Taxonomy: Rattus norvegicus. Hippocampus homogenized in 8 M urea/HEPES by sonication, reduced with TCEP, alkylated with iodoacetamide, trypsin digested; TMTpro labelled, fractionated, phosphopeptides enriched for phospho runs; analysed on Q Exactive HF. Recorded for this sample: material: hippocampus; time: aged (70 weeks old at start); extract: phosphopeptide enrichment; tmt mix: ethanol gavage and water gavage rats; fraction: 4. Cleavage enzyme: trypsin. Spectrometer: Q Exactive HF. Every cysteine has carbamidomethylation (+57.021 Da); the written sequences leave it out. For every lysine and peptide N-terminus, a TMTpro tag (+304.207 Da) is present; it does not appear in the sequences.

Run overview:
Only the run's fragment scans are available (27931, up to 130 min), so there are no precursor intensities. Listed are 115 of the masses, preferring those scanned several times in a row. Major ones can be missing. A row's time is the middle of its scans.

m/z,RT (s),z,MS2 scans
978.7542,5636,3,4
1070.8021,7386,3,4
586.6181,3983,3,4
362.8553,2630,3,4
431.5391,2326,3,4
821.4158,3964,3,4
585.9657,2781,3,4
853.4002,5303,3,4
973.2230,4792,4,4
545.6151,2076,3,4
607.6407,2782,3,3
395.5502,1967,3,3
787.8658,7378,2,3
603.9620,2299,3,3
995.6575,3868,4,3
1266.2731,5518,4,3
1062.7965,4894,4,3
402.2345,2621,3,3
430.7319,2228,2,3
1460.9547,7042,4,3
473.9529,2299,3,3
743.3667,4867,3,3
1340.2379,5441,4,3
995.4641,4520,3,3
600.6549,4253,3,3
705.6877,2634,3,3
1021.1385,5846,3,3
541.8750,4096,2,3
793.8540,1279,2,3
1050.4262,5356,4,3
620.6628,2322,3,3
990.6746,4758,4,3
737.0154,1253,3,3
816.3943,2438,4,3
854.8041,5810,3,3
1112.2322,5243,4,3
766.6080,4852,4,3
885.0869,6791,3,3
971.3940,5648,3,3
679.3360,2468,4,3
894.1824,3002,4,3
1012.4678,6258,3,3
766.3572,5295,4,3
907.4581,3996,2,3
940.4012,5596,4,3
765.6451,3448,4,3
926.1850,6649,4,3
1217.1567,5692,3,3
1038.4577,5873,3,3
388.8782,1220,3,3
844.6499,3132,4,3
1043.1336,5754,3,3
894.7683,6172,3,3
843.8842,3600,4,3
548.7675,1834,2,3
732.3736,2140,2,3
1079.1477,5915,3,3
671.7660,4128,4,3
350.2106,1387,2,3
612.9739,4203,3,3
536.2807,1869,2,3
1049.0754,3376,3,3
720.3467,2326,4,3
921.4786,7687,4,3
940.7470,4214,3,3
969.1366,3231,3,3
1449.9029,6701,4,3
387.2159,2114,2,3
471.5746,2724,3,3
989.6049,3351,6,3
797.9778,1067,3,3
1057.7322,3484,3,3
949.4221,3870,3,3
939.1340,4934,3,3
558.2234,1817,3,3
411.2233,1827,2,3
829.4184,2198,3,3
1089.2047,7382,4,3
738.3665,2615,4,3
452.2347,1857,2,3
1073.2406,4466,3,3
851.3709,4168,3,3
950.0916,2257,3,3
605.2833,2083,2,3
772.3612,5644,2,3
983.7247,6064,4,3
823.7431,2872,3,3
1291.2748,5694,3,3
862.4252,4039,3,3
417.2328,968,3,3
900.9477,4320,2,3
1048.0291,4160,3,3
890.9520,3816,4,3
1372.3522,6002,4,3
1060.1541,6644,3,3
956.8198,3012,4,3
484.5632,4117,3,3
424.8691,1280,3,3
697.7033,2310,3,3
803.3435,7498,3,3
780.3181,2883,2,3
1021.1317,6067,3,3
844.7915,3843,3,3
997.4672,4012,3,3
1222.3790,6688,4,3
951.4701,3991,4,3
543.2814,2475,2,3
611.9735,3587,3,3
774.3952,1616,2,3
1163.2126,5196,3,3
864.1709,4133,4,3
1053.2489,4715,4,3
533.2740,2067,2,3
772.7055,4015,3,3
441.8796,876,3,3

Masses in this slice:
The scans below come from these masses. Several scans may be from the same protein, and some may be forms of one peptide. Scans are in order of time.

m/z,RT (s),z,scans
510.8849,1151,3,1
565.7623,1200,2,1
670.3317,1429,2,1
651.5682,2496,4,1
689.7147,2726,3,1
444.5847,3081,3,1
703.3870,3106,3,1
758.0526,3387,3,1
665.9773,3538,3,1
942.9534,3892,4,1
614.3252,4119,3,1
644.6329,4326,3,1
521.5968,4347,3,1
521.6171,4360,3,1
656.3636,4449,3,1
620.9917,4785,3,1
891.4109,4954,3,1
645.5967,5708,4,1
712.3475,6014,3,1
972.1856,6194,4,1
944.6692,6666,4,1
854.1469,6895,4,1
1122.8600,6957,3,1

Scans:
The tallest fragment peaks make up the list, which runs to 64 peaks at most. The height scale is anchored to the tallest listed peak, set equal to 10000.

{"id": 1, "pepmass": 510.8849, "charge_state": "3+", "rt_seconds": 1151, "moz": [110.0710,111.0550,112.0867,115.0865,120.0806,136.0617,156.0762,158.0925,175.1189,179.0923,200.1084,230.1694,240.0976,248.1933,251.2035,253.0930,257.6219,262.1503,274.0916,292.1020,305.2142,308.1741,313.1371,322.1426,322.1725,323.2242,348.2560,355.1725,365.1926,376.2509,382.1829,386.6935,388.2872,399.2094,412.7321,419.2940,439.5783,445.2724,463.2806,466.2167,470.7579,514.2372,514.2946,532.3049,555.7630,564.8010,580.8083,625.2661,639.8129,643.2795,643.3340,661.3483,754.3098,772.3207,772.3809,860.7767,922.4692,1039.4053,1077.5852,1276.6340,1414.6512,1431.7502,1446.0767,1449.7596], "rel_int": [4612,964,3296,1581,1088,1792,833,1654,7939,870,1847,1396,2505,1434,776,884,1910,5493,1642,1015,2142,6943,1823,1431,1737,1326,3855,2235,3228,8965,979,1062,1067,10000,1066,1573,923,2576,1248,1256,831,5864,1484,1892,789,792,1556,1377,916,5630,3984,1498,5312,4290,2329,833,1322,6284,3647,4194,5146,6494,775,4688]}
Leading candidate: ASS[Phospho]EEEDHSR [strong]; else AS[Phospho]SEEEDHSR [very weak]
Protein: Ankyrin 3 (Ank3, A0ABK0M8U1)
Identified fragments under the best match: imm H 110.0710; imm R-NH3 112.0867; y1-NH3 158.0925; y1 175.1189; y3++ 200.1084; internal DH 253.0930; y4++ 257.6219; y2 262.1503; tag ion 305.2142; y5-H2O++ 313.1371; y5++ 322.1426; a1 348.2560; b1 376.2509; y3-NH3 382.1829; y3 399.2094; b2-H2O 445.2724; b2 463.2806; y4 514.2372; b3-H3PO4 532.3049; y5-H2O 625.2661; y5 643.2795; b4-H3PO4 661.3483; y6-H2O 754.3098; y6 772.3207

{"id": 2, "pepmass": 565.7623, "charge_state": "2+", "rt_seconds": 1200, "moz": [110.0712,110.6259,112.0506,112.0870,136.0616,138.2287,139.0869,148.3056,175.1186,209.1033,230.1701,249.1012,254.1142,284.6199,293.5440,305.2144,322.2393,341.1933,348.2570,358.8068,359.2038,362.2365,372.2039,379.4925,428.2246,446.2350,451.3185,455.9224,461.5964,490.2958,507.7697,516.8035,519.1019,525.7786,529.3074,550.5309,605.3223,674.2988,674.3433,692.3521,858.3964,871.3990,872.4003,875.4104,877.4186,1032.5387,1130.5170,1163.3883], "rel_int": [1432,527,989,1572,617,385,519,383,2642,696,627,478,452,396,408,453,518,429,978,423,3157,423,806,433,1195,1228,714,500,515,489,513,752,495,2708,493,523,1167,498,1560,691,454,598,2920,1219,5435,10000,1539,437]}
Leading candidate: GQDS[Phospho]PSR [strong]
Protein: Protocadherin gamma-C5 (Pcdhgc5, C6JUM5)
Identified fragments: imm R-NH3 112.0870; y1 175.1186; tag ion 305.2144; y3-H2O 341.1933; y3 359.2038; b1 362.2365; y4-H3PO4 428.2246; b2 490.2958; b3 605.3223; b4-H3PO4 674.3433; prec 1130.5170

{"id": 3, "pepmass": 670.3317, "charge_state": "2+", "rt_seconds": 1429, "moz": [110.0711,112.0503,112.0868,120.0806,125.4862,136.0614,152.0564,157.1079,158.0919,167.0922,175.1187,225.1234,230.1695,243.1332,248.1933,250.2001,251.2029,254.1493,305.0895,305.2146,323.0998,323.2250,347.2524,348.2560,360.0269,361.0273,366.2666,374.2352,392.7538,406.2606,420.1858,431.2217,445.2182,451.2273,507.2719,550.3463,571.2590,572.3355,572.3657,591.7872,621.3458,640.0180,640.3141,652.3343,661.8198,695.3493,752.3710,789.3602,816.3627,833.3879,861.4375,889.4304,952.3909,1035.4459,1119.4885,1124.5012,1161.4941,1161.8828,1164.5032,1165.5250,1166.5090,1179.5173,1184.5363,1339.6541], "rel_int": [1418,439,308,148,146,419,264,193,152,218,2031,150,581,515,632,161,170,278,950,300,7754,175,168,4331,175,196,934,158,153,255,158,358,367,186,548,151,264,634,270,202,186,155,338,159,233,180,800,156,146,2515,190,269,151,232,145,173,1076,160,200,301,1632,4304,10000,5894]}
Leading candidate: SDTSGHFER [weak]
Protein: Annexin (Anxa7, F7F6D1), if the peptide is right
Identified fragments: imm H 110.0711; imm R-NH3 112.0868; imm F 120.0806; y1-H2O 157.1079; y1-NH3 158.0919; y1 175.1187; tag ion 305.2146; b6++ 445.2182; y3 451.2273; b2 507.2719; y4-NH3 571.2590; prec-NH3++ 661.8198; b4 695.3493; b5 752.3710; y7-NH3 816.3627; y7 833.3879; a6 861.4375; b6 889.4304; prec 1339.6541

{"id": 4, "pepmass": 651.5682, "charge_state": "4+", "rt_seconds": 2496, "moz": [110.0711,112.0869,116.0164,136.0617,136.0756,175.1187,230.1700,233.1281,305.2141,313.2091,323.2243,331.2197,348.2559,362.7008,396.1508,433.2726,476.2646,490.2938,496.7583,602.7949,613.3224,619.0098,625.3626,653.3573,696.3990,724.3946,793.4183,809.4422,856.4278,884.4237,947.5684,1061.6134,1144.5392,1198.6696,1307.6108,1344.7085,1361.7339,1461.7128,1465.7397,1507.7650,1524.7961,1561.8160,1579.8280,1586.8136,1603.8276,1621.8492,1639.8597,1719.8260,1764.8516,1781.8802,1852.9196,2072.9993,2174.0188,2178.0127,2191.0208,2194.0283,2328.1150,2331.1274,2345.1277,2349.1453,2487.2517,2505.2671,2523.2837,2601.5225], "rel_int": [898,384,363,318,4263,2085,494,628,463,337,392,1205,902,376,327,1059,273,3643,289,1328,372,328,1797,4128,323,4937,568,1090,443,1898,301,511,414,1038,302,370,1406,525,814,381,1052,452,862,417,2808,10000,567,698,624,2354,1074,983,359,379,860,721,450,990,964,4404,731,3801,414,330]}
Leading candidate: QGYACPYYHNS[Phospho]KDRR [very strong]
Protein: Unk zinc finger (Unk, D3ZV40)
Identified fragments: imm H 110.0711; imm R-NH3 112.0869; imm Y 136.0756; y1 175.1187; tag ion 305.2141; y2-H2O 313.2091; y2 331.2197; b1 433.2726; b2 490.2938; a3 625.3626; b3 653.3573; a4 696.3990; b4 724.3946; a5 856.4278; b5 884.4237; y5-H3PO4 947.5684; y6-H3PO4 1061.6134; b7 1144.5392; y7-H3PO4 1198.6696; b8 1307.6108; y8-H3PO4 1361.7339; y9-H3PO4 1524.7961; y10-H3PO4 1621.8492; y10 1719.8260; y11-H3PO4 1781.8802; y12-H3PO4 1852.9196; y14-H3PO4 2072.9993

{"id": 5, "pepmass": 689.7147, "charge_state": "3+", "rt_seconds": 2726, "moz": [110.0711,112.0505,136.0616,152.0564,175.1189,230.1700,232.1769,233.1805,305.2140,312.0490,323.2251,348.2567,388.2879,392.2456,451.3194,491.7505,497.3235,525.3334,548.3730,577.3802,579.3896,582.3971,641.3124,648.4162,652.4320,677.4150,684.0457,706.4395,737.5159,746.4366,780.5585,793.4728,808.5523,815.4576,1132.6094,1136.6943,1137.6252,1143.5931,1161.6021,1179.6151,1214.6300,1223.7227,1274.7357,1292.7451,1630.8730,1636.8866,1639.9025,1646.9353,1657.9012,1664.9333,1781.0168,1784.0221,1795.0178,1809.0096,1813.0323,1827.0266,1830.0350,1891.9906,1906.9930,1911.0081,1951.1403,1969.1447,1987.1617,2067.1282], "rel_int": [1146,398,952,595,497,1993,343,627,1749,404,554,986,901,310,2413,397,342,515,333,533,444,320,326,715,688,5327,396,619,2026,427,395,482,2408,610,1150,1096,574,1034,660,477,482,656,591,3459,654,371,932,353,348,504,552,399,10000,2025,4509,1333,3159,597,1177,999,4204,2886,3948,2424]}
Leading candidate: KAPSGSSS[Phospho]PEK [very strong]
Protein: Ankyrin 3 (Ank3, A0ABK0M8U1)
Identified fragments: tag ion 305.2140; y1 451.3194; b5++ 525.3334; y3 677.4150; prec-NH3+++ 684.0457; b1 737.5159; y4-H3PO4 746.4366; a2 780.5585; b2 808.5523; b6 1136.6943; y9-H3PO4 1161.6021; b7 1223.7227; b8-H3PO4 1292.7451; prec 2067.1282

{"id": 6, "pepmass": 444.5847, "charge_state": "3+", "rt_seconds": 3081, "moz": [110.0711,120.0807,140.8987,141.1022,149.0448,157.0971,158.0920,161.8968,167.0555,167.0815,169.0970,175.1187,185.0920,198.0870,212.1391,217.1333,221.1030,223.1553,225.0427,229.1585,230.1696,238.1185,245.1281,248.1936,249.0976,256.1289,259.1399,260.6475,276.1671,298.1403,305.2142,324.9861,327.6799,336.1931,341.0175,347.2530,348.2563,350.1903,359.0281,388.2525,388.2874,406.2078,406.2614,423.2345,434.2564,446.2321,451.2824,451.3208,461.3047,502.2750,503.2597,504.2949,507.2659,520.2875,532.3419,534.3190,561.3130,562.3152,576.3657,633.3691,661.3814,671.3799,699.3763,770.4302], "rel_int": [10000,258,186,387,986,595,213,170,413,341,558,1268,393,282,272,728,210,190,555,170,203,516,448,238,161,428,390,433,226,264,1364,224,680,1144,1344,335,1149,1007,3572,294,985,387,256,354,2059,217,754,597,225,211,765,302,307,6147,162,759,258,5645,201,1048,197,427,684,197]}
Leading candidate: EQHLPFTR [very strong]
Protein: Ankyrin 3 (Ank3, A0ABK0M8U1)
Identified fragments: imm H 110.0711; imm F 120.0807; y1-NH3 158.0920; y1 175.1187; internal PF-CO 217.1333; internal PF 245.1281; y2-NH3 259.1399; y4++ 260.6475; y2 276.1671; tag ion 305.2142; b3++ 350.1903; y3-NH3 406.2078; a1 406.2614; y3 423.2345; b1 434.2564; y4-H2O 502.2750; y4-NH3 503.2597; y4 520.2875; a2 534.3190; b2 562.3152; y5 633.3691; a3 671.3799; b3 699.3763; y6 770.4302

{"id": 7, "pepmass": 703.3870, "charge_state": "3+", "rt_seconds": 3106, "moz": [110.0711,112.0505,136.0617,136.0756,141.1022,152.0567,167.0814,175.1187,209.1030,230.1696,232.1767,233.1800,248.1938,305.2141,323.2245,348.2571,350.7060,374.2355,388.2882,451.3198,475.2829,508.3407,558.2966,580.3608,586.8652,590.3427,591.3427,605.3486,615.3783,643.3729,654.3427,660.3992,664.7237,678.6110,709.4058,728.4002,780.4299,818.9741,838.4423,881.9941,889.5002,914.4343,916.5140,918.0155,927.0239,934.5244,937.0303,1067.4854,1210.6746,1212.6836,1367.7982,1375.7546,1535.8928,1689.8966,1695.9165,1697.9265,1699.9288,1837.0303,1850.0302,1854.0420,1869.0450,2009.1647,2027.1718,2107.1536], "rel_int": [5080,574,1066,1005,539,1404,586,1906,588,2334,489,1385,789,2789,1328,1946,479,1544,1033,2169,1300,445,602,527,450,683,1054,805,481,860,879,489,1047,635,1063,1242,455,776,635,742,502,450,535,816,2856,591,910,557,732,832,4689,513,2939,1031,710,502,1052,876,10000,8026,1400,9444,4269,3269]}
Leading candidate: S[Phospho]TPAPKEEEK [strong]
Protein: E3 ubiquitin-protein ligase UBR5 (Ubr5, Q62671)
Identified fragments: tag ion 305.2141; y1 451.3198; b2-H3PO4 475.2829; y2 580.3608; b6-H3PO4++ 586.8652; b4-H3PO4 643.3729; y3 709.4058; b9-H3PO4++ 780.4299; y9++ 818.9741; y4 838.4423; y6 1367.7982; y8 1535.8928

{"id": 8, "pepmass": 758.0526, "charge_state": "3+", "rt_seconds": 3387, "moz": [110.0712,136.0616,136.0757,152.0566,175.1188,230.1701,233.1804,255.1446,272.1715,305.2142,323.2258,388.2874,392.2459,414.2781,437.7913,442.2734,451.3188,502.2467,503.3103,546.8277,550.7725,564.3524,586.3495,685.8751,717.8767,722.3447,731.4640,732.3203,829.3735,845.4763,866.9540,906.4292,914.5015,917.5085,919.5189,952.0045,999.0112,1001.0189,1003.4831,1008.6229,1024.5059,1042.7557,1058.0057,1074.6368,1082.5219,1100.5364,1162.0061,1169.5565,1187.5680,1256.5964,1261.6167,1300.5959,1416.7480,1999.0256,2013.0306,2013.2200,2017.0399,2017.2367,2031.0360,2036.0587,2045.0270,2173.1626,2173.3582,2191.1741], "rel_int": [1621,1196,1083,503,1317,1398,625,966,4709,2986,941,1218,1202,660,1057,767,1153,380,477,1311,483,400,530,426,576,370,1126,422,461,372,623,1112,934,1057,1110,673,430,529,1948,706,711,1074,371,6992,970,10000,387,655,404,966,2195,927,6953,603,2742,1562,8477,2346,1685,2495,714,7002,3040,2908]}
Leading candidate: HKMS[Phospho]PPPSSFSEPR [very strong]
Protein: Ribonucleoprotein PTB-binding 1 (Raver1, Q5XI28)
Identified fragments: imm H 110.0712; y1 175.1188; y2-NH3 255.1446; y2 272.1715; tag ion 305.2142; a1 414.2781; b2++ 437.7913; b1 442.2734; y9++ 502.2467; b3++ 503.3103; y10++ 550.7725; b5-H3PO4++ 586.3495; y6 722.3447; y13-H3PO4++ 866.9540; y8 906.4292; b12-H3PO4++ 952.0045; y9 1003.4831; b4-H3PO4 1074.6368; y10-H2O 1082.5219; y10 1100.5364; y11-H3PO4 1169.5565; y12-H3PO4 1300.5959

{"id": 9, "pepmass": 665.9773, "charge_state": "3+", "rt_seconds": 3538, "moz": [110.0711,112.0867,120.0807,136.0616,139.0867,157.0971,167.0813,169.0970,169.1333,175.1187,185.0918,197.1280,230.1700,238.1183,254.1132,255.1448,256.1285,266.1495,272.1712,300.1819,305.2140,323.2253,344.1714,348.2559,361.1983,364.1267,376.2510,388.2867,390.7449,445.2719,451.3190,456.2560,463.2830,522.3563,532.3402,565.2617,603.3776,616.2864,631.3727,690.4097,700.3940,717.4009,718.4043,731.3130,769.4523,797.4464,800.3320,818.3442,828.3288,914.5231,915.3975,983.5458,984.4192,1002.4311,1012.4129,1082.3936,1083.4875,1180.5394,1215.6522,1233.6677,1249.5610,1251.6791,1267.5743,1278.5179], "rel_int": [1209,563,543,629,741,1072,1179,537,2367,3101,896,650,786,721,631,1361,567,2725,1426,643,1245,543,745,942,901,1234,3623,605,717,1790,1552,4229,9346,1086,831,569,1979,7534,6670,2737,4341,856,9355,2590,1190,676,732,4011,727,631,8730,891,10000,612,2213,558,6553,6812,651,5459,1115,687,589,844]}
Leading candidate: ASPASPVS[Phospho]PSDCPSPR [very strong]
Protein: SAM and SH3 domain containing 1 (Sash1, A0A8I6GLI1)
Identified fragments: imm R-NH3 112.0867; internal SP-CO 157.0971; internal SP-H2O 167.0813; internal PA 169.0970; internal PV-CO 169.1333; y1 175.1187; internal SP 185.0918; internal PV 197.1280; internal SPA-H2O 238.1183; y2-NH3 255.1448; internal SPA 256.1285; y2 272.1712; tag ion 305.2140; a1 348.2559; internal PVS[Phospho] 364.1267; b1 376.2510; b2-H2O 445.2719; y4 456.2560; b2 463.2830; a3 532.3402; a4 603.3776; y5 616.2864; b4 631.3727; a5 690.4097; b5-H2O 700.3940; b5 718.4043; y6 731.3130; b6-H2O 797.4464; y7-H2O 800.3320; y7 818.3442; b7 914.5231; y8 915.3975; b8-H3PO4 983.5458; y9-H3PO4 984.4192; y9 1082.3936; y10-H3PO4 1083.4875; y11-H3PO4 1180.5394; y12-H3PO4 1267.5743; y11 1278.5179

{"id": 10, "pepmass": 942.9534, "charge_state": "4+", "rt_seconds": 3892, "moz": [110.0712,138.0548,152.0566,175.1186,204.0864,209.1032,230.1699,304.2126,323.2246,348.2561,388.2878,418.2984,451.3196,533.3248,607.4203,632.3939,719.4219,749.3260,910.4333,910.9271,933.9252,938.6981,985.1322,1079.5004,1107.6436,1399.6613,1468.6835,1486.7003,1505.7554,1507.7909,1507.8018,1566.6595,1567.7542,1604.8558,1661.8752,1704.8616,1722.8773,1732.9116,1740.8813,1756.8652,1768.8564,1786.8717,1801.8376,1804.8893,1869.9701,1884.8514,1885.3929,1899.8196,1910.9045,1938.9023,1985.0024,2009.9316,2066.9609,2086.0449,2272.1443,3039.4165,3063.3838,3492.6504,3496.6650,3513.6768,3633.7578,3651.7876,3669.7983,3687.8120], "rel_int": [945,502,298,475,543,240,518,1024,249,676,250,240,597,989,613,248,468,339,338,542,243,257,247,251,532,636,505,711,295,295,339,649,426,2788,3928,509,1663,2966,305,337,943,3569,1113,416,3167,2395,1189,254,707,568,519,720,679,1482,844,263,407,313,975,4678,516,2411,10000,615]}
Leading candidate: LDVSHS[Phospho]DTEESVTDHAGPPSSELQGSDKR [moderate]; else LDVSHSDT[Phospho]EESVTDHAGPPSSELQGSDKR [very weak]
Protein: Ankyrin 3 (Ank3, A0ABK0M8U1)
Identified fragments under the best match: imm H 110.0712; y1 175.1186; internal HA 209.1032; y2++ 304.2126; b1 418.2984; b2 533.3248; y2 607.4203; b3 632.3939; b4 719.4219; b10++ 749.3260; prec-NH3++++ 938.6981; y27+++ 1079.5004; y7 1107.6436; b10-H3PO4 1399.6613; b11-H3PO4 1486.7003; y11 1507.8018; b11-H2O 1566.6595; y12 1604.8558; y13 1661.8752; y14 1732.9116; b14-H3PO4 1801.8376; y15 1869.9701; b14 1899.8196; b15-H3PO4 1938.9023; y16 1985.0024; b16-H3PO4 2009.9316; b17-H3PO4 2066.9609; y17 2086.0449; y19 2272.1443; y26-H3PO4 3039.4165; b28-H3PO4 3496.6650

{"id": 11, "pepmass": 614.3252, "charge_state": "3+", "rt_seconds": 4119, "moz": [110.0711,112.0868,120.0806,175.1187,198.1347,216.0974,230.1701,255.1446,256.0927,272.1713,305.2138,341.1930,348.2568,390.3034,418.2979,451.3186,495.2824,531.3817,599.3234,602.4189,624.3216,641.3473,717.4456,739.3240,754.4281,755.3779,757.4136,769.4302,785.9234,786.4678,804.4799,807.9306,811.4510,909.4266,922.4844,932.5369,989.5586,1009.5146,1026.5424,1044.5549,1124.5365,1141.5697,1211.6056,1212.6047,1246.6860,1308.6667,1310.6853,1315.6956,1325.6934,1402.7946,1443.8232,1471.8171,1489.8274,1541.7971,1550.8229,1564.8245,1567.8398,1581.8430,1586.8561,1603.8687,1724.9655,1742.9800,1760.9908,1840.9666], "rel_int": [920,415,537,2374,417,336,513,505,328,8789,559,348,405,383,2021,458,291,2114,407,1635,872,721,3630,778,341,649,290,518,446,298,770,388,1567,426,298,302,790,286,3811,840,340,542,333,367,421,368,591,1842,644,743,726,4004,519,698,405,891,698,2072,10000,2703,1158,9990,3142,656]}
Leading candidate: LLADSQGLSGRS[Phospho]PR [very strong]
Protein: SAM and SH3 domain containing 1 (Sash1, A0A8I6GLI1)
Identified fragments: imm R-NH3 112.0868; y1 175.1187; internal SQ 216.0974; y2-NH3 255.1446; y2 272.1713; tag ion 305.2138; y3-H3PO4 341.1930; a1 390.3034; b1 418.2979; b2 531.3817; b3 602.4189; y6-H3PO4 641.3473; b4 717.4456; y6 739.3240; y7-H3PO4 754.4281; b5-H2O 786.4678; b5 804.4799; y8-H3PO4 811.4510; y8 909.4266; b6 932.5369; b7 989.5586; y10-H3PO4 1026.5424; y11-H3PO4 1141.5697; y12-H3PO4 1212.6047; b10 1246.6860; y13-H3PO4 1325.6934; b11 1402.7946; b12-H3PO4 1471.8171; prec 1840.9666

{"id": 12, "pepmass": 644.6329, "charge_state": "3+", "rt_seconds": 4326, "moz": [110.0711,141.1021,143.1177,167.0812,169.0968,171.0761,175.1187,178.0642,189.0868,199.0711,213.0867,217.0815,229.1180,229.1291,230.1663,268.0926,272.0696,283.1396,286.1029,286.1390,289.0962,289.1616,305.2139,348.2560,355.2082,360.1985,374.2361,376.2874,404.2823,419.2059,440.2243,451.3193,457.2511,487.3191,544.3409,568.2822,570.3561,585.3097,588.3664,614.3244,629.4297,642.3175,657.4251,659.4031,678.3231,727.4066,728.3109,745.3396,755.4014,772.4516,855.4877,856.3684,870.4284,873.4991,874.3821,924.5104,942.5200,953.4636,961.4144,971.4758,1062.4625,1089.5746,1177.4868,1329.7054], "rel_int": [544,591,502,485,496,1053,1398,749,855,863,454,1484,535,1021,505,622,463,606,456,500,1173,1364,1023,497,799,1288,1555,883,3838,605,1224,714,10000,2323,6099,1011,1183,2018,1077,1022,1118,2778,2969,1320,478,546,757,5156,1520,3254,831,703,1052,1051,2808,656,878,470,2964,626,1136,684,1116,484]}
Leading candidate: S[Phospho]IGLDTSECQPAGGR [very strong]
Protein: Raftlin family member 2 (Rftn2, A0ABK0LKZ9)
Identified fragments: internal PA-CO 141.1021; internal PA 169.0968; internal TS-H2O 171.0761; y1 175.1187; internal TS 189.0868; internal DT-H2O 199.0711; internal DT 217.0815; internal LD 229.1180; y5++ 229.1291; internal PAGG 283.1396; internal GLD 286.1390; internal CQ 289.0962; y3 289.1616; tag ion 305.2139; y4 360.1985; y5-NH3 440.2243; y5 457.2511; b2-H3PO4 487.3191; b3-H3PO4 544.3409; y6-NH3 568.2822; y6 585.3097; a3 614.3244; b3 642.3175; b4-H3PO4 657.4251; a4 727.4066; y7-NH3 728.3109; y7 745.3396; b4 755.4014; b5-H3PO4 772.4516; y8-H2O 856.3684; b5 870.4284; b6-H3PO4 873.4991; y8 874.3821; b6-H2O 953.4636; y9 961.4144; b6 971.4758; y10 1062.4625; b8-H3PO4 1089.5746; y11 1177.4868

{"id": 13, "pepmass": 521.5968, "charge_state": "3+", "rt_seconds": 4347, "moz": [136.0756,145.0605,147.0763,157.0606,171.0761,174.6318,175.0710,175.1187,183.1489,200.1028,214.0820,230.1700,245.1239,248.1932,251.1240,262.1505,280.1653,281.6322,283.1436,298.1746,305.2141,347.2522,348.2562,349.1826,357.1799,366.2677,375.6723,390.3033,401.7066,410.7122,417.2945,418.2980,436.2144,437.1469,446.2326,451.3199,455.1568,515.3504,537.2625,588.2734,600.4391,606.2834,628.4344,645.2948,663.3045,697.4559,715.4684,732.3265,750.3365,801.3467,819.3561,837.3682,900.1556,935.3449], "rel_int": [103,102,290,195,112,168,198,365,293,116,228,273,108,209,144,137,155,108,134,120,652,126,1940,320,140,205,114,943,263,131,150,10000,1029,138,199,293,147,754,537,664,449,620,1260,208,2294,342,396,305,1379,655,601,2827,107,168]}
Leading candidate: LPISSGS[Phospho]TSSSR [strong]
Protein: Adhesion G-protein coupled receptor G1 (Adgrg1, Q8K3V3)
Identified fragments: internal SG 145.0605; internal SS-CO 147.0763; internal SS-H2O 157.0606; internal SS 175.0710; y1 175.1187; y2-NH3 245.1239; y2 262.1505; internal PIS-H2O 280.1653; internal PIS 298.1746; tag ion 305.2141; y3 349.1826; y8-H3PO4++ 375.6723; a1 390.3033; b1 418.2980; y4 436.2144; b2 515.3504; y5 537.2625; a3 600.4391; y6-H3PO4 606.2834; b3 628.4344; y7-H3PO4 663.3045; b4-H2O 697.4559; b4 715.4684; y8-H3PO4 750.3365; y9-H3PO4 837.3682; y9 935.3449

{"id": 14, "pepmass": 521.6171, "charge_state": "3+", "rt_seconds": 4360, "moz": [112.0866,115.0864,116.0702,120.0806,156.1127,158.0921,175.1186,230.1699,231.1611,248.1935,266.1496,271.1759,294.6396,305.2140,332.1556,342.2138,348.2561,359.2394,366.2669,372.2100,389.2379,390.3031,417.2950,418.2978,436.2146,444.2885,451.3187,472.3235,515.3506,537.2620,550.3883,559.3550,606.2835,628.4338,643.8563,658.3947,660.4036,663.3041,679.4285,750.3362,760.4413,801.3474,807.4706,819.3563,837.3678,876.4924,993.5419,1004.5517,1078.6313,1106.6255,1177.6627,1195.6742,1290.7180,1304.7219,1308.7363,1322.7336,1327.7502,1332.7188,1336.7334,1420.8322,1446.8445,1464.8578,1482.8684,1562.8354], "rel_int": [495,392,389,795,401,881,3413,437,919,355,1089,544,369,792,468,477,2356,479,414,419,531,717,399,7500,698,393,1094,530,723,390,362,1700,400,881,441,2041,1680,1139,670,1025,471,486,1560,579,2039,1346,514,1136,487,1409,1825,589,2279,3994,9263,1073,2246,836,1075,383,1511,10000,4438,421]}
Leading candidate: RQS[Phospho]FTSLALR [very strong]
Protein: Ankyrin 3 (Ank3, A0ABK0M8U1)
Identified fragments: imm R-NH3 112.0866; imm F 120.0806; y1-NH3 158.0921; y1 175.1186; b1++ 231.1611; y2-NH3 271.1759; tag ion 305.2140; y3-NH3 342.2138; y3 359.2394; y4 472.3235; b6-H2O++ 537.2620; y5 559.3550; b3-H3PO4 658.3947; y6 660.4036; y7 807.4706; y8-H3PO4 876.4924; b6-H3PO4 993.5419; y9-H3PO4 1004.5517; b7-H3PO4 1106.6255; b8-H3PO4 1177.6627; prec 1562.8354

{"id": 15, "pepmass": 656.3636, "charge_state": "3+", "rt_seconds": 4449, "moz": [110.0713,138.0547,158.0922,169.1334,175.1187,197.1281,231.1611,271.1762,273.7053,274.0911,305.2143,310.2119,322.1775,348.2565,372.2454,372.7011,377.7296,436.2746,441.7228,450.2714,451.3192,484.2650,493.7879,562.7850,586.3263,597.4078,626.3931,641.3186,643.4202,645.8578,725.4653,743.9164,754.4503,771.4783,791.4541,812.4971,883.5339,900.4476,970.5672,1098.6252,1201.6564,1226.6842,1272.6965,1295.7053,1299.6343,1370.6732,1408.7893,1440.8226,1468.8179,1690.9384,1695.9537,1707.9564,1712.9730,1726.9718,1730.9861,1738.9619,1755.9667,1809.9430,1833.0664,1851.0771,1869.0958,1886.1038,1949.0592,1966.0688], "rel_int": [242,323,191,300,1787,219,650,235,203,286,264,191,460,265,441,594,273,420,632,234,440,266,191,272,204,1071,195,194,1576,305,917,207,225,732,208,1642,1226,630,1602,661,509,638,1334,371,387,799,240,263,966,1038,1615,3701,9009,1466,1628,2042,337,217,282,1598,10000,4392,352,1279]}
Leading candidate: RLS[Phospho]QQSASGAPVLLR [very strong]
Protein: Persulfide dioxygenase ETHE1, mitochondrial (Ethe1, A6J903)
Identified fragments: y1-NH3 158.0922; y1 175.1187; b1++ 231.1611; y2-NH3 271.1762; tag ion 305.2143; internal PVL 310.2119; b5-H3PO4++ 450.2714; b6-H3PO4++ 493.7879; y5 597.4078; b9-H2O++ 641.3186; b3-H3PO4 643.4202; y7 725.4653; b4-H3PO4 771.4783; b13-H3PO4++ 791.4541; y8 812.4971; y9 883.5339; y10 970.5672; y11 1098.6252; b9-H3PO4 1201.6564; y12 1226.6842; b10-H3PO4 1272.6965; y13-H3PO4 1295.7053; b9 1299.6343; b10 1370.6732; y14-H3PO4 1408.7893; b12-H3PO4 1468.8179

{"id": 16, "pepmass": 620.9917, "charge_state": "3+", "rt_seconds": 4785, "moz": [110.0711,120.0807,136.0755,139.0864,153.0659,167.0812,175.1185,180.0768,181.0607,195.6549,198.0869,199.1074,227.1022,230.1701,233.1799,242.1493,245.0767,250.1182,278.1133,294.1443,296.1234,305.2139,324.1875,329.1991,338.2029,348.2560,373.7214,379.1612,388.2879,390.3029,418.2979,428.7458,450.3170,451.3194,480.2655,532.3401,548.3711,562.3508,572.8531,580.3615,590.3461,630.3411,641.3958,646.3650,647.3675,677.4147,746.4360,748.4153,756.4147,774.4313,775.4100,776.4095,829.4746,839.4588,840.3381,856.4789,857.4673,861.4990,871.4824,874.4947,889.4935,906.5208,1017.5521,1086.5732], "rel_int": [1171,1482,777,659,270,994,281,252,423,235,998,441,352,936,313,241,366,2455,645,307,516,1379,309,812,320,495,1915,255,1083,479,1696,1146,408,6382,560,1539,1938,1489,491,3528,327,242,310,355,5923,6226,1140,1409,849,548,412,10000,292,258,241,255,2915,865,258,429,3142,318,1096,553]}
Leading candidate: LNDELQS[Phospho]PEK [very strong]
Protein: Ankyrin 3 (Ank3, A0ABK0M8U1)
Identified fragments: internal PE-CO 199.1074; internal PE 227.1022; internal LQ 242.1493; internal DE 245.0767; tag ion 305.2139; y4-H3PO4++ 373.7214; a1 390.3029; b1 418.2979; y1 451.3194; b2 532.3401; y2-H2O 562.3508; y2 580.3615; b3-NH3 630.3411; b3 647.3675; y3 677.4147; y4-H3PO4 746.4360; a4 748.4153; b4 776.4095; a5 861.4990; b5-H2O 871.4824; y5-H3PO4 874.4947; b5 889.4935; b6 1017.5521; b7-H3PO4 1086.5732

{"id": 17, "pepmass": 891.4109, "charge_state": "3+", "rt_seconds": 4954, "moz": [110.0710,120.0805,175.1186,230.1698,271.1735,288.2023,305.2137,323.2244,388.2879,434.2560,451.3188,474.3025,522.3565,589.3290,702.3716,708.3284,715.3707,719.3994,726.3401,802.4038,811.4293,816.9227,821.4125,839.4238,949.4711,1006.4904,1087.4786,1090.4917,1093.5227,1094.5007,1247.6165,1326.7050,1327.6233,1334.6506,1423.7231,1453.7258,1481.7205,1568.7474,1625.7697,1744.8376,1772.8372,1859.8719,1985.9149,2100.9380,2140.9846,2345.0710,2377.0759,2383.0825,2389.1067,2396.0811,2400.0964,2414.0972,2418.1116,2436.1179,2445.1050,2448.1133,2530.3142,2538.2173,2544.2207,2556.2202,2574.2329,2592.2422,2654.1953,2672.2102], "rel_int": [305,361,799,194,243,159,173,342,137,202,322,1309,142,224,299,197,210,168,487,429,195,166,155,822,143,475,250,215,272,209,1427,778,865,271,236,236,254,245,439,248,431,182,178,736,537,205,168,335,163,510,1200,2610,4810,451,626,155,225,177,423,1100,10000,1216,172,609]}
Leading candidate: EERPTQSDSFSGFSGS[Phospho]DSVLR [strong]; else EERPTQSDSFSGFS[Phospho]GSDSVLR [very weak]
Protein: Raftlin family member 2 (Rftn2, A0ABK0LKZ9)
Identified fragments under the best match: imm F 120.0805; y1 175.1186; y2-NH3 271.1735; y2 288.2023; tag ion 305.2137; b1 434.2560; y4 474.3025; y5 589.3290; b3-NH3 702.3716; y7-H3PO4 715.3707; b3 719.3994; y8-H3PO4 802.4038; y9-H3PO4 949.4711; y10-H3PO4 1006.4904; y11-H3PO4 1093.5227; b8 1247.6165; y13-H3PO4 1327.6233; b9 1334.6506; a10 1453.7258; b10 1481.7205; b11 1568.7474; b12 1625.7697; a13 1744.8376; b13 1772.8372; b14 1859.8719; b16-H3PO4 1985.9149; b17-H3PO4 2100.9380; y20-H3PO4 2140.9846; prec 2672.2102

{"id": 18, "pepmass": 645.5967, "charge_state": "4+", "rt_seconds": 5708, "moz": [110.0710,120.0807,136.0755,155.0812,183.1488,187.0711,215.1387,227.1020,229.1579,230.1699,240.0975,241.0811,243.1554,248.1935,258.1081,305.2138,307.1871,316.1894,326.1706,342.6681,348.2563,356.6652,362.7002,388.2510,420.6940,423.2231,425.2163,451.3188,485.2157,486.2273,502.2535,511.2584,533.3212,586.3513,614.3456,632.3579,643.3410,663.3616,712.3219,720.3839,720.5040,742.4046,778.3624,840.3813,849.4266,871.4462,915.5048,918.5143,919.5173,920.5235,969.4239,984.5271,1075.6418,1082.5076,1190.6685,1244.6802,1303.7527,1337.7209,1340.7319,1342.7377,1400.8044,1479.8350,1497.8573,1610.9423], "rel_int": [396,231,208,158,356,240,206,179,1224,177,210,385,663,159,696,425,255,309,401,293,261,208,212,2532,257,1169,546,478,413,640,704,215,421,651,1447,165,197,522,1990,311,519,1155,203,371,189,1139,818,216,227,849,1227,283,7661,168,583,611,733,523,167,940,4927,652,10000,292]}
Leading candidate: T[Phospho]PEQELPPLDPEEIRK [very strong]
Protein: Ribonucleoprotein PTB-binding 1 (Raver1, Q5XI28)
Identified fragments: internal PE 227.1020; internal EQ-H2O 240.0975; internal EQ 258.1081; tag ion 305.2138; internal PLD 326.1706; internal PPLD 423.2231; y1 451.3188; b1 486.2273; b3-H3PO4 614.3456; b3 712.3219; y3 720.5040; b4-H3PO4 742.4046; b4 840.3813; b5-H3PO4 871.4462; b5 969.4239; b6-H3PO4 984.5271; y6 1075.6418; b6 1082.5076; y7 1190.6685; y8 1303.7527; y9 1400.8044; y10-H2O 1479.8350; y10 1497.8573; y11 1610.9423

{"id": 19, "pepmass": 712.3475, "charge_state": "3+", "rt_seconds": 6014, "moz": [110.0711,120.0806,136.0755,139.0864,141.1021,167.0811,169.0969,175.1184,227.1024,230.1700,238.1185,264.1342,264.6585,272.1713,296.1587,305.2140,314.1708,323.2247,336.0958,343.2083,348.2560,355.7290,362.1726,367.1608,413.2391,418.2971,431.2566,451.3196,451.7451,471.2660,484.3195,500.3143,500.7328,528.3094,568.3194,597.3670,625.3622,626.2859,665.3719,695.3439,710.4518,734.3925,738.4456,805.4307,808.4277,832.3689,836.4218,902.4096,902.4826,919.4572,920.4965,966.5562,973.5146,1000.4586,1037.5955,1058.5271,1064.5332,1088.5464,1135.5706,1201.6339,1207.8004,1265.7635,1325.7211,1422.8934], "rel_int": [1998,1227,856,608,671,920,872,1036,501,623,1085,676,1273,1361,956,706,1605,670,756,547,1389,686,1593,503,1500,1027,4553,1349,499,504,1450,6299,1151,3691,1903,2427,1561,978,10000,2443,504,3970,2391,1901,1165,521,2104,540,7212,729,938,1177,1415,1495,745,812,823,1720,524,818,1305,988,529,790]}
Leading candidate: GS[Phospho]PPLLDAPAS[Phospho]PPQAPR [very strong]
Protein: Membrane-associated phosphatidylinositol transfer protein 3 (Pitpnm3, M0RDK4)
Identified fragments: internal AP-CO 141.1021; internal AP 169.0969; y1 175.1184; y2 272.1713; tag ion 305.2140; internal PAS[Phospho] 336.0958; y3 343.2083; internal LLDA 413.2391; b2-H3PO4 431.2566; y9-H3PO4++ 451.7451; y4 471.2660; y9++ 500.7328; b3-H3PO4 528.3094; y5 568.3194; b4-H3PO4 625.3622; b3 626.2859; y6 665.3719; y7-H3PO4 734.3925; b5-H3PO4 738.4456; y8-H3PO4 805.4307; a5 808.4277; y7 832.3689; b5 836.4218; y9-H3PO4 902.4826; b7-H3PO4 966.5562; y10-H3PO4 973.5146; y9 1000.4586; b8-H3PO4 1037.5955; b7 1064.5332; y11-H3PO4 1088.5464; b8 1135.5706; y12-H3PO4 1201.6339

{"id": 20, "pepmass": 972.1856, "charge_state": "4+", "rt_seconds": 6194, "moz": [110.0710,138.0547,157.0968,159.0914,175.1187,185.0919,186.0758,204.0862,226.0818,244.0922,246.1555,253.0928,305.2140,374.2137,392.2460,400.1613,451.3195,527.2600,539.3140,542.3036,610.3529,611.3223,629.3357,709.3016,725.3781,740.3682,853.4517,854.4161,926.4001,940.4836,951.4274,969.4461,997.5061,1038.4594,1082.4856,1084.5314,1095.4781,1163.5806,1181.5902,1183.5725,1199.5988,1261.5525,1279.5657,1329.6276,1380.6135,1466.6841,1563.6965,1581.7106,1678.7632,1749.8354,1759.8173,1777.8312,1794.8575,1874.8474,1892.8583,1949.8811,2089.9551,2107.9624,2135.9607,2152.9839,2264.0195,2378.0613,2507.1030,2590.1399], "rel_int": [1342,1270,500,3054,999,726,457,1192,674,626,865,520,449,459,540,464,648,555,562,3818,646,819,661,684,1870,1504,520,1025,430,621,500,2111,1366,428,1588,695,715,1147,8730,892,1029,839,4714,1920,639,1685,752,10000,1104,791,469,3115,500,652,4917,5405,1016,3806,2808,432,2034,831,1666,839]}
Leading candidate: SFADENNVFHDPVDGWQNETPSGSLES[Phospho]PAQAR [very strong]
Protein: Ankyrin 3 (Ank3, A0ABK0M8U1)
Identified fragments: imm H 110.0710; internal PS-CO 157.0968; imm W 159.0914; y1 175.1187; internal PS 185.0919; internal EN-H2O 226.0818; internal EN 244.0922; y2 246.1555; internal HD 253.0928; tag ion 305.2140; y3 374.2137; b1 392.2460; internal FHD 400.1613; b2 539.3140; y5 542.3036; b3 610.3529; y6-H3PO4 611.3223; y6 709.3016; b4 725.3781; y7-H3PO4 740.3682; y8-H3PO4 853.4517; b5 854.4161; y9-H3PO4 940.4836; y8 951.4274; y10-H3PO4 997.5061; y9 1038.4594; y11-H3PO4 1084.5314; y10 1095.4781; y12-H2O 1261.5525; y12 1279.5657; y13 1380.6135; b11-NH3 1563.6965; b13-NH3 1759.8173; b14-NH3 1874.8474; b20-NH3 2590.1399

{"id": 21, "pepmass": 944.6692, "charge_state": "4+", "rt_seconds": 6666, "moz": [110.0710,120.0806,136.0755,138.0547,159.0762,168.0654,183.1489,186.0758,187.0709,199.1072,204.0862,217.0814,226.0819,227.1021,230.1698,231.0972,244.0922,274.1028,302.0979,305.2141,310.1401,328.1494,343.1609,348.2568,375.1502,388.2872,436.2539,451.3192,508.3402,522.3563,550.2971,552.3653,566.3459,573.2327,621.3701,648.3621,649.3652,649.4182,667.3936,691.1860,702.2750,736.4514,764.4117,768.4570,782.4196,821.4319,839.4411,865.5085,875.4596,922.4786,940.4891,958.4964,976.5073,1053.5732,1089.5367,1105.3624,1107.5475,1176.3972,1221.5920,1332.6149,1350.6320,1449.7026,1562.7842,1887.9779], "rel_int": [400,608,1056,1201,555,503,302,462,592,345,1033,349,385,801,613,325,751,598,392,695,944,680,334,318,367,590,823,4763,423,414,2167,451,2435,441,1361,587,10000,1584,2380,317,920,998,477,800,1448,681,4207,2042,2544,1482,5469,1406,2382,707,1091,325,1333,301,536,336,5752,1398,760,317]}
Leading candidate: MNVPETMNEVLDM[Oxidation]S[Phospho]DDEGEDAITGDTDK [very strong]
Protein: Ankyrin 3 (Ank3, A0ABK0M8U1)
Identified fragments: internal TG 159.0762; internal EG 187.0709; internal PE-CO 199.1072; internal DT 217.0814; internal NE-H2O 226.0819; internal PE 227.1021; internal ET 231.0972; internal NE 244.0922; internal TGD 274.1028; internal DEG 302.0979; tag ion 305.2141; internal PET-H2O 310.1401; internal PET 328.1494; internal NEV 343.1609; internal TGDT 375.1502; b1 436.2539; y1 451.3192; b2 550.2971; y2 566.3459; internal PETMN 573.2327; a3 621.3701; b3 649.3652; y3 667.3936; internal PETMNE 702.2750; y4-H2O 764.4117; y4 782.4196; y5-H2O 821.4319; y5 839.4411; b5 875.4596; y6-H2O 922.4786; y6 940.4891; b6-H2O 958.4964; b6 976.5073; y7 1053.5732; b7-H2O 1089.5367; b7 1107.5475; b8 1221.5920; b9-H2O 1332.6149; b9 1350.6320; b10 1449.7026; b11 1562.7842

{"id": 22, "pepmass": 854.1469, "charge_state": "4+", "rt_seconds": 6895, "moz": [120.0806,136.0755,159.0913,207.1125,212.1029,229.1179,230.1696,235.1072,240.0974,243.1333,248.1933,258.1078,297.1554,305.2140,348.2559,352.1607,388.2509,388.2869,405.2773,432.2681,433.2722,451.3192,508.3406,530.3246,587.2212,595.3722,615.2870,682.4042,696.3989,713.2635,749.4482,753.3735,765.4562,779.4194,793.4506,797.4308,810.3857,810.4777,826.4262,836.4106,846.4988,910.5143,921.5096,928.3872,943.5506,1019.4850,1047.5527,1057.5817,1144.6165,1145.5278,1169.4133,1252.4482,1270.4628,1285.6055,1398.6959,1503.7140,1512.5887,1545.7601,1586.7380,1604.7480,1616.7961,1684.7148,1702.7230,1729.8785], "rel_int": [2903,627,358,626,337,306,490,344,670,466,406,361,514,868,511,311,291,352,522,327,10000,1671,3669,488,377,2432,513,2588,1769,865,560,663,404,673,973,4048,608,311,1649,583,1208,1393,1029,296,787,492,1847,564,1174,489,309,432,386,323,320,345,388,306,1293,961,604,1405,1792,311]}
Leading candidate: QPPS[Phospho]PQGS[Phospho]PEDDTLEQVSFLDSSGK [very strong]
Protein: Ankyrin 3 (Ank3, A0ABK0M8U1)
Identified fragments: imm F 120.0806; internal SF-CO 207.1125; internal LD 229.1179; internal SF 235.1072; internal EQ-H2O 240.0974; internal LE 243.1333; internal EQ 258.1078; tag ion 305.2140; a1 405.2773; b1 433.2722; y1 451.3192; y2 508.3406; b2 530.3246; internal PPS[Phospho]PQ 587.2212; y3 595.3722; y4 682.4042; b4-H3PO4 696.3989; y5-H2O 779.4194; b5-H3PO4 793.4506; y5 797.4308; y6 910.5143; b6-H3PO4 921.5096; b6 1019.4850; y7 1057.5817; y8 1144.6165; b8-H3PO4 1145.5278; b13-H3PO4 1702.7230

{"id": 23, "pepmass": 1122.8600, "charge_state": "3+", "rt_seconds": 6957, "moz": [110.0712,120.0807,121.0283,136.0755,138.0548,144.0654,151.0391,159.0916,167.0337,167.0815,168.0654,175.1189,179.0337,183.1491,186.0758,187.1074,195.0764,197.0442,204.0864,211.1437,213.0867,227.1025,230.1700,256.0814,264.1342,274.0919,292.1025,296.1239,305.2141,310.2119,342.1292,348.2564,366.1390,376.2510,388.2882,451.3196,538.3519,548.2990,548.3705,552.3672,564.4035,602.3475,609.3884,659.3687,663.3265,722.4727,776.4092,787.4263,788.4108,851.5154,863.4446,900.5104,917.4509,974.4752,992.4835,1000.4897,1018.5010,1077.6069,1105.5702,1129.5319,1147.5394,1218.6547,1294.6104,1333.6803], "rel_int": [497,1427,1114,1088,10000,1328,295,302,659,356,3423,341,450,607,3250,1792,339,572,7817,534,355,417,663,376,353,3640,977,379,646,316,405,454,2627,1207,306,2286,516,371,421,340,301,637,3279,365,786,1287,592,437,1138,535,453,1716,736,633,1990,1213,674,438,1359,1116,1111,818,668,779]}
Leading candidate: NEDLSELLN[Deamidated]GMDEELDS[Phospho]PEELGTK [strong]
Protein: Ankyrin 3 (Ank3, A0ABK0M8U1)
Identified fragments: tag ion 305.2141; y1 451.3196; b2 548.2990; y2 552.3672; y3 609.3884; b3 663.3265; y4 722.4727; b4 776.4092; y5 851.5154; b5 863.4446; b6-H2O 974.4752; b6 992.4835; y7 1077.6069; b7 1105.5702; b8 1218.6547; b9 1333.6803

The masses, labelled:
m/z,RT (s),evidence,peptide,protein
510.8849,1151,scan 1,ASS[Phospho]EEEDHSR (site uncertain),Ank3
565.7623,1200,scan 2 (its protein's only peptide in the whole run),GQDS[Phospho]PSR,Pcdhgc5 (rests on one peptide)
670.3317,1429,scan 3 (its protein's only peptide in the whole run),SDTSGHFER (uncertain),"Anxa7, if the peptide is right (rests on one peptide)"
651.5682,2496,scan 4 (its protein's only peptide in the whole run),QGYACPYYHNS[Phospho]KDRR,Unk (rests on one peptide)
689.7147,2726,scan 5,KAPSGSSS[Phospho]PEK,Ank3
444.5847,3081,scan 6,EQHLPFTR,Ank3
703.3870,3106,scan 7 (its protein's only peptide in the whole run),S[Phospho]TPAPKEEEK,Ubr5 (rests on one peptide)
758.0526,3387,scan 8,HKMS[Phospho]PPPSSFSEPR,Raver1
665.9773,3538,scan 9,ASPASPVS[Phospho]PSDCPSPR,Sash1
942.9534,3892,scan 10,LDVSHS[Phospho]DTEESVTDHAGPPSSELQGSDKR (site uncertain),Ank3
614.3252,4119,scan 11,LLADSQGLSGRS[Phospho]PR,Sash1
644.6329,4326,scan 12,S[Phospho]IGLDTSECQPAGGR,Rftn2
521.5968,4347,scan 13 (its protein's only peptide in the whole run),LPISSGS[Phospho]TSSSR,Adgrg1 (rests on one peptide)
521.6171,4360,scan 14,RQS[Phospho]FTSLALR,Ank3
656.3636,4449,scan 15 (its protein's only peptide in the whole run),RLS[Phospho]QQSASGAPVLLR,Ethe1 (rests on one peptide)
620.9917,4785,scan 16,LNDELQS[Phospho]PEK,Ank3
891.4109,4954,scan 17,EERPTQSDSFSGFSGS[Phospho]DSVLR (site uncertain),Rftn2
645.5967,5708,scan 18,T[Phospho]PEQELPPLDPEEIRK,Raver1
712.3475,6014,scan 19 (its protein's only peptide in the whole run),GS[Phospho]PPLLDAPAS[Phospho]PPQAPR,Pitpnm3 (rests on one peptide)
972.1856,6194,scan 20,SFADENNVFHDPVDGWQNETPSGSLES[Phospho]PAQAR,Ank3
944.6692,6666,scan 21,MNVPETMNEVLDM[Oxidation]S[Phospho]DDEGEDAITGDTDK,Ank3
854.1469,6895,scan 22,QPPS[Phospho]PQGS[Phospho]PEDDTLEQVSFLDSSGK,Ank3
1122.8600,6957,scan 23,NEDLSELLN[Deamidated]GMDEELDS[Phospho]PEELGTK,Ank3

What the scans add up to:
- Scans 1, 5, 6, 10, 14, 16, 20, 21, 22 and 23: 10 peptides of Ankyrin 3 (Ank3, A0ABK0M8U1). These scans cover residues 817-844, 907-914, 1058-1081, 1418-1427, 2176-2185, 2427-2455, 2556-2565, 2619-2629, 3085-3109 and 4101-4132 of its 4292 residues.
- Scans 8 and 18: 2 peptides of Ribonucleoprotein PTB-binding 1 (Raver1, Q5XI28). These scans cover residues 31-46 and 623-636 of its 748 residues.
- Scans 9 and 11: 2 peptides of SAM and SH3 domain containing 1 (Sash1, A0A8I6GLI1). These scans cover residues 869-882 and 1174-1189 of its 1397 residues.
- Scans 12 and 17: 2 peptides of Raftlin family member 2 (Rftn2, A0ABK0LKZ9). These scans cover residues 425-439 and 457-477 of its 506 residues.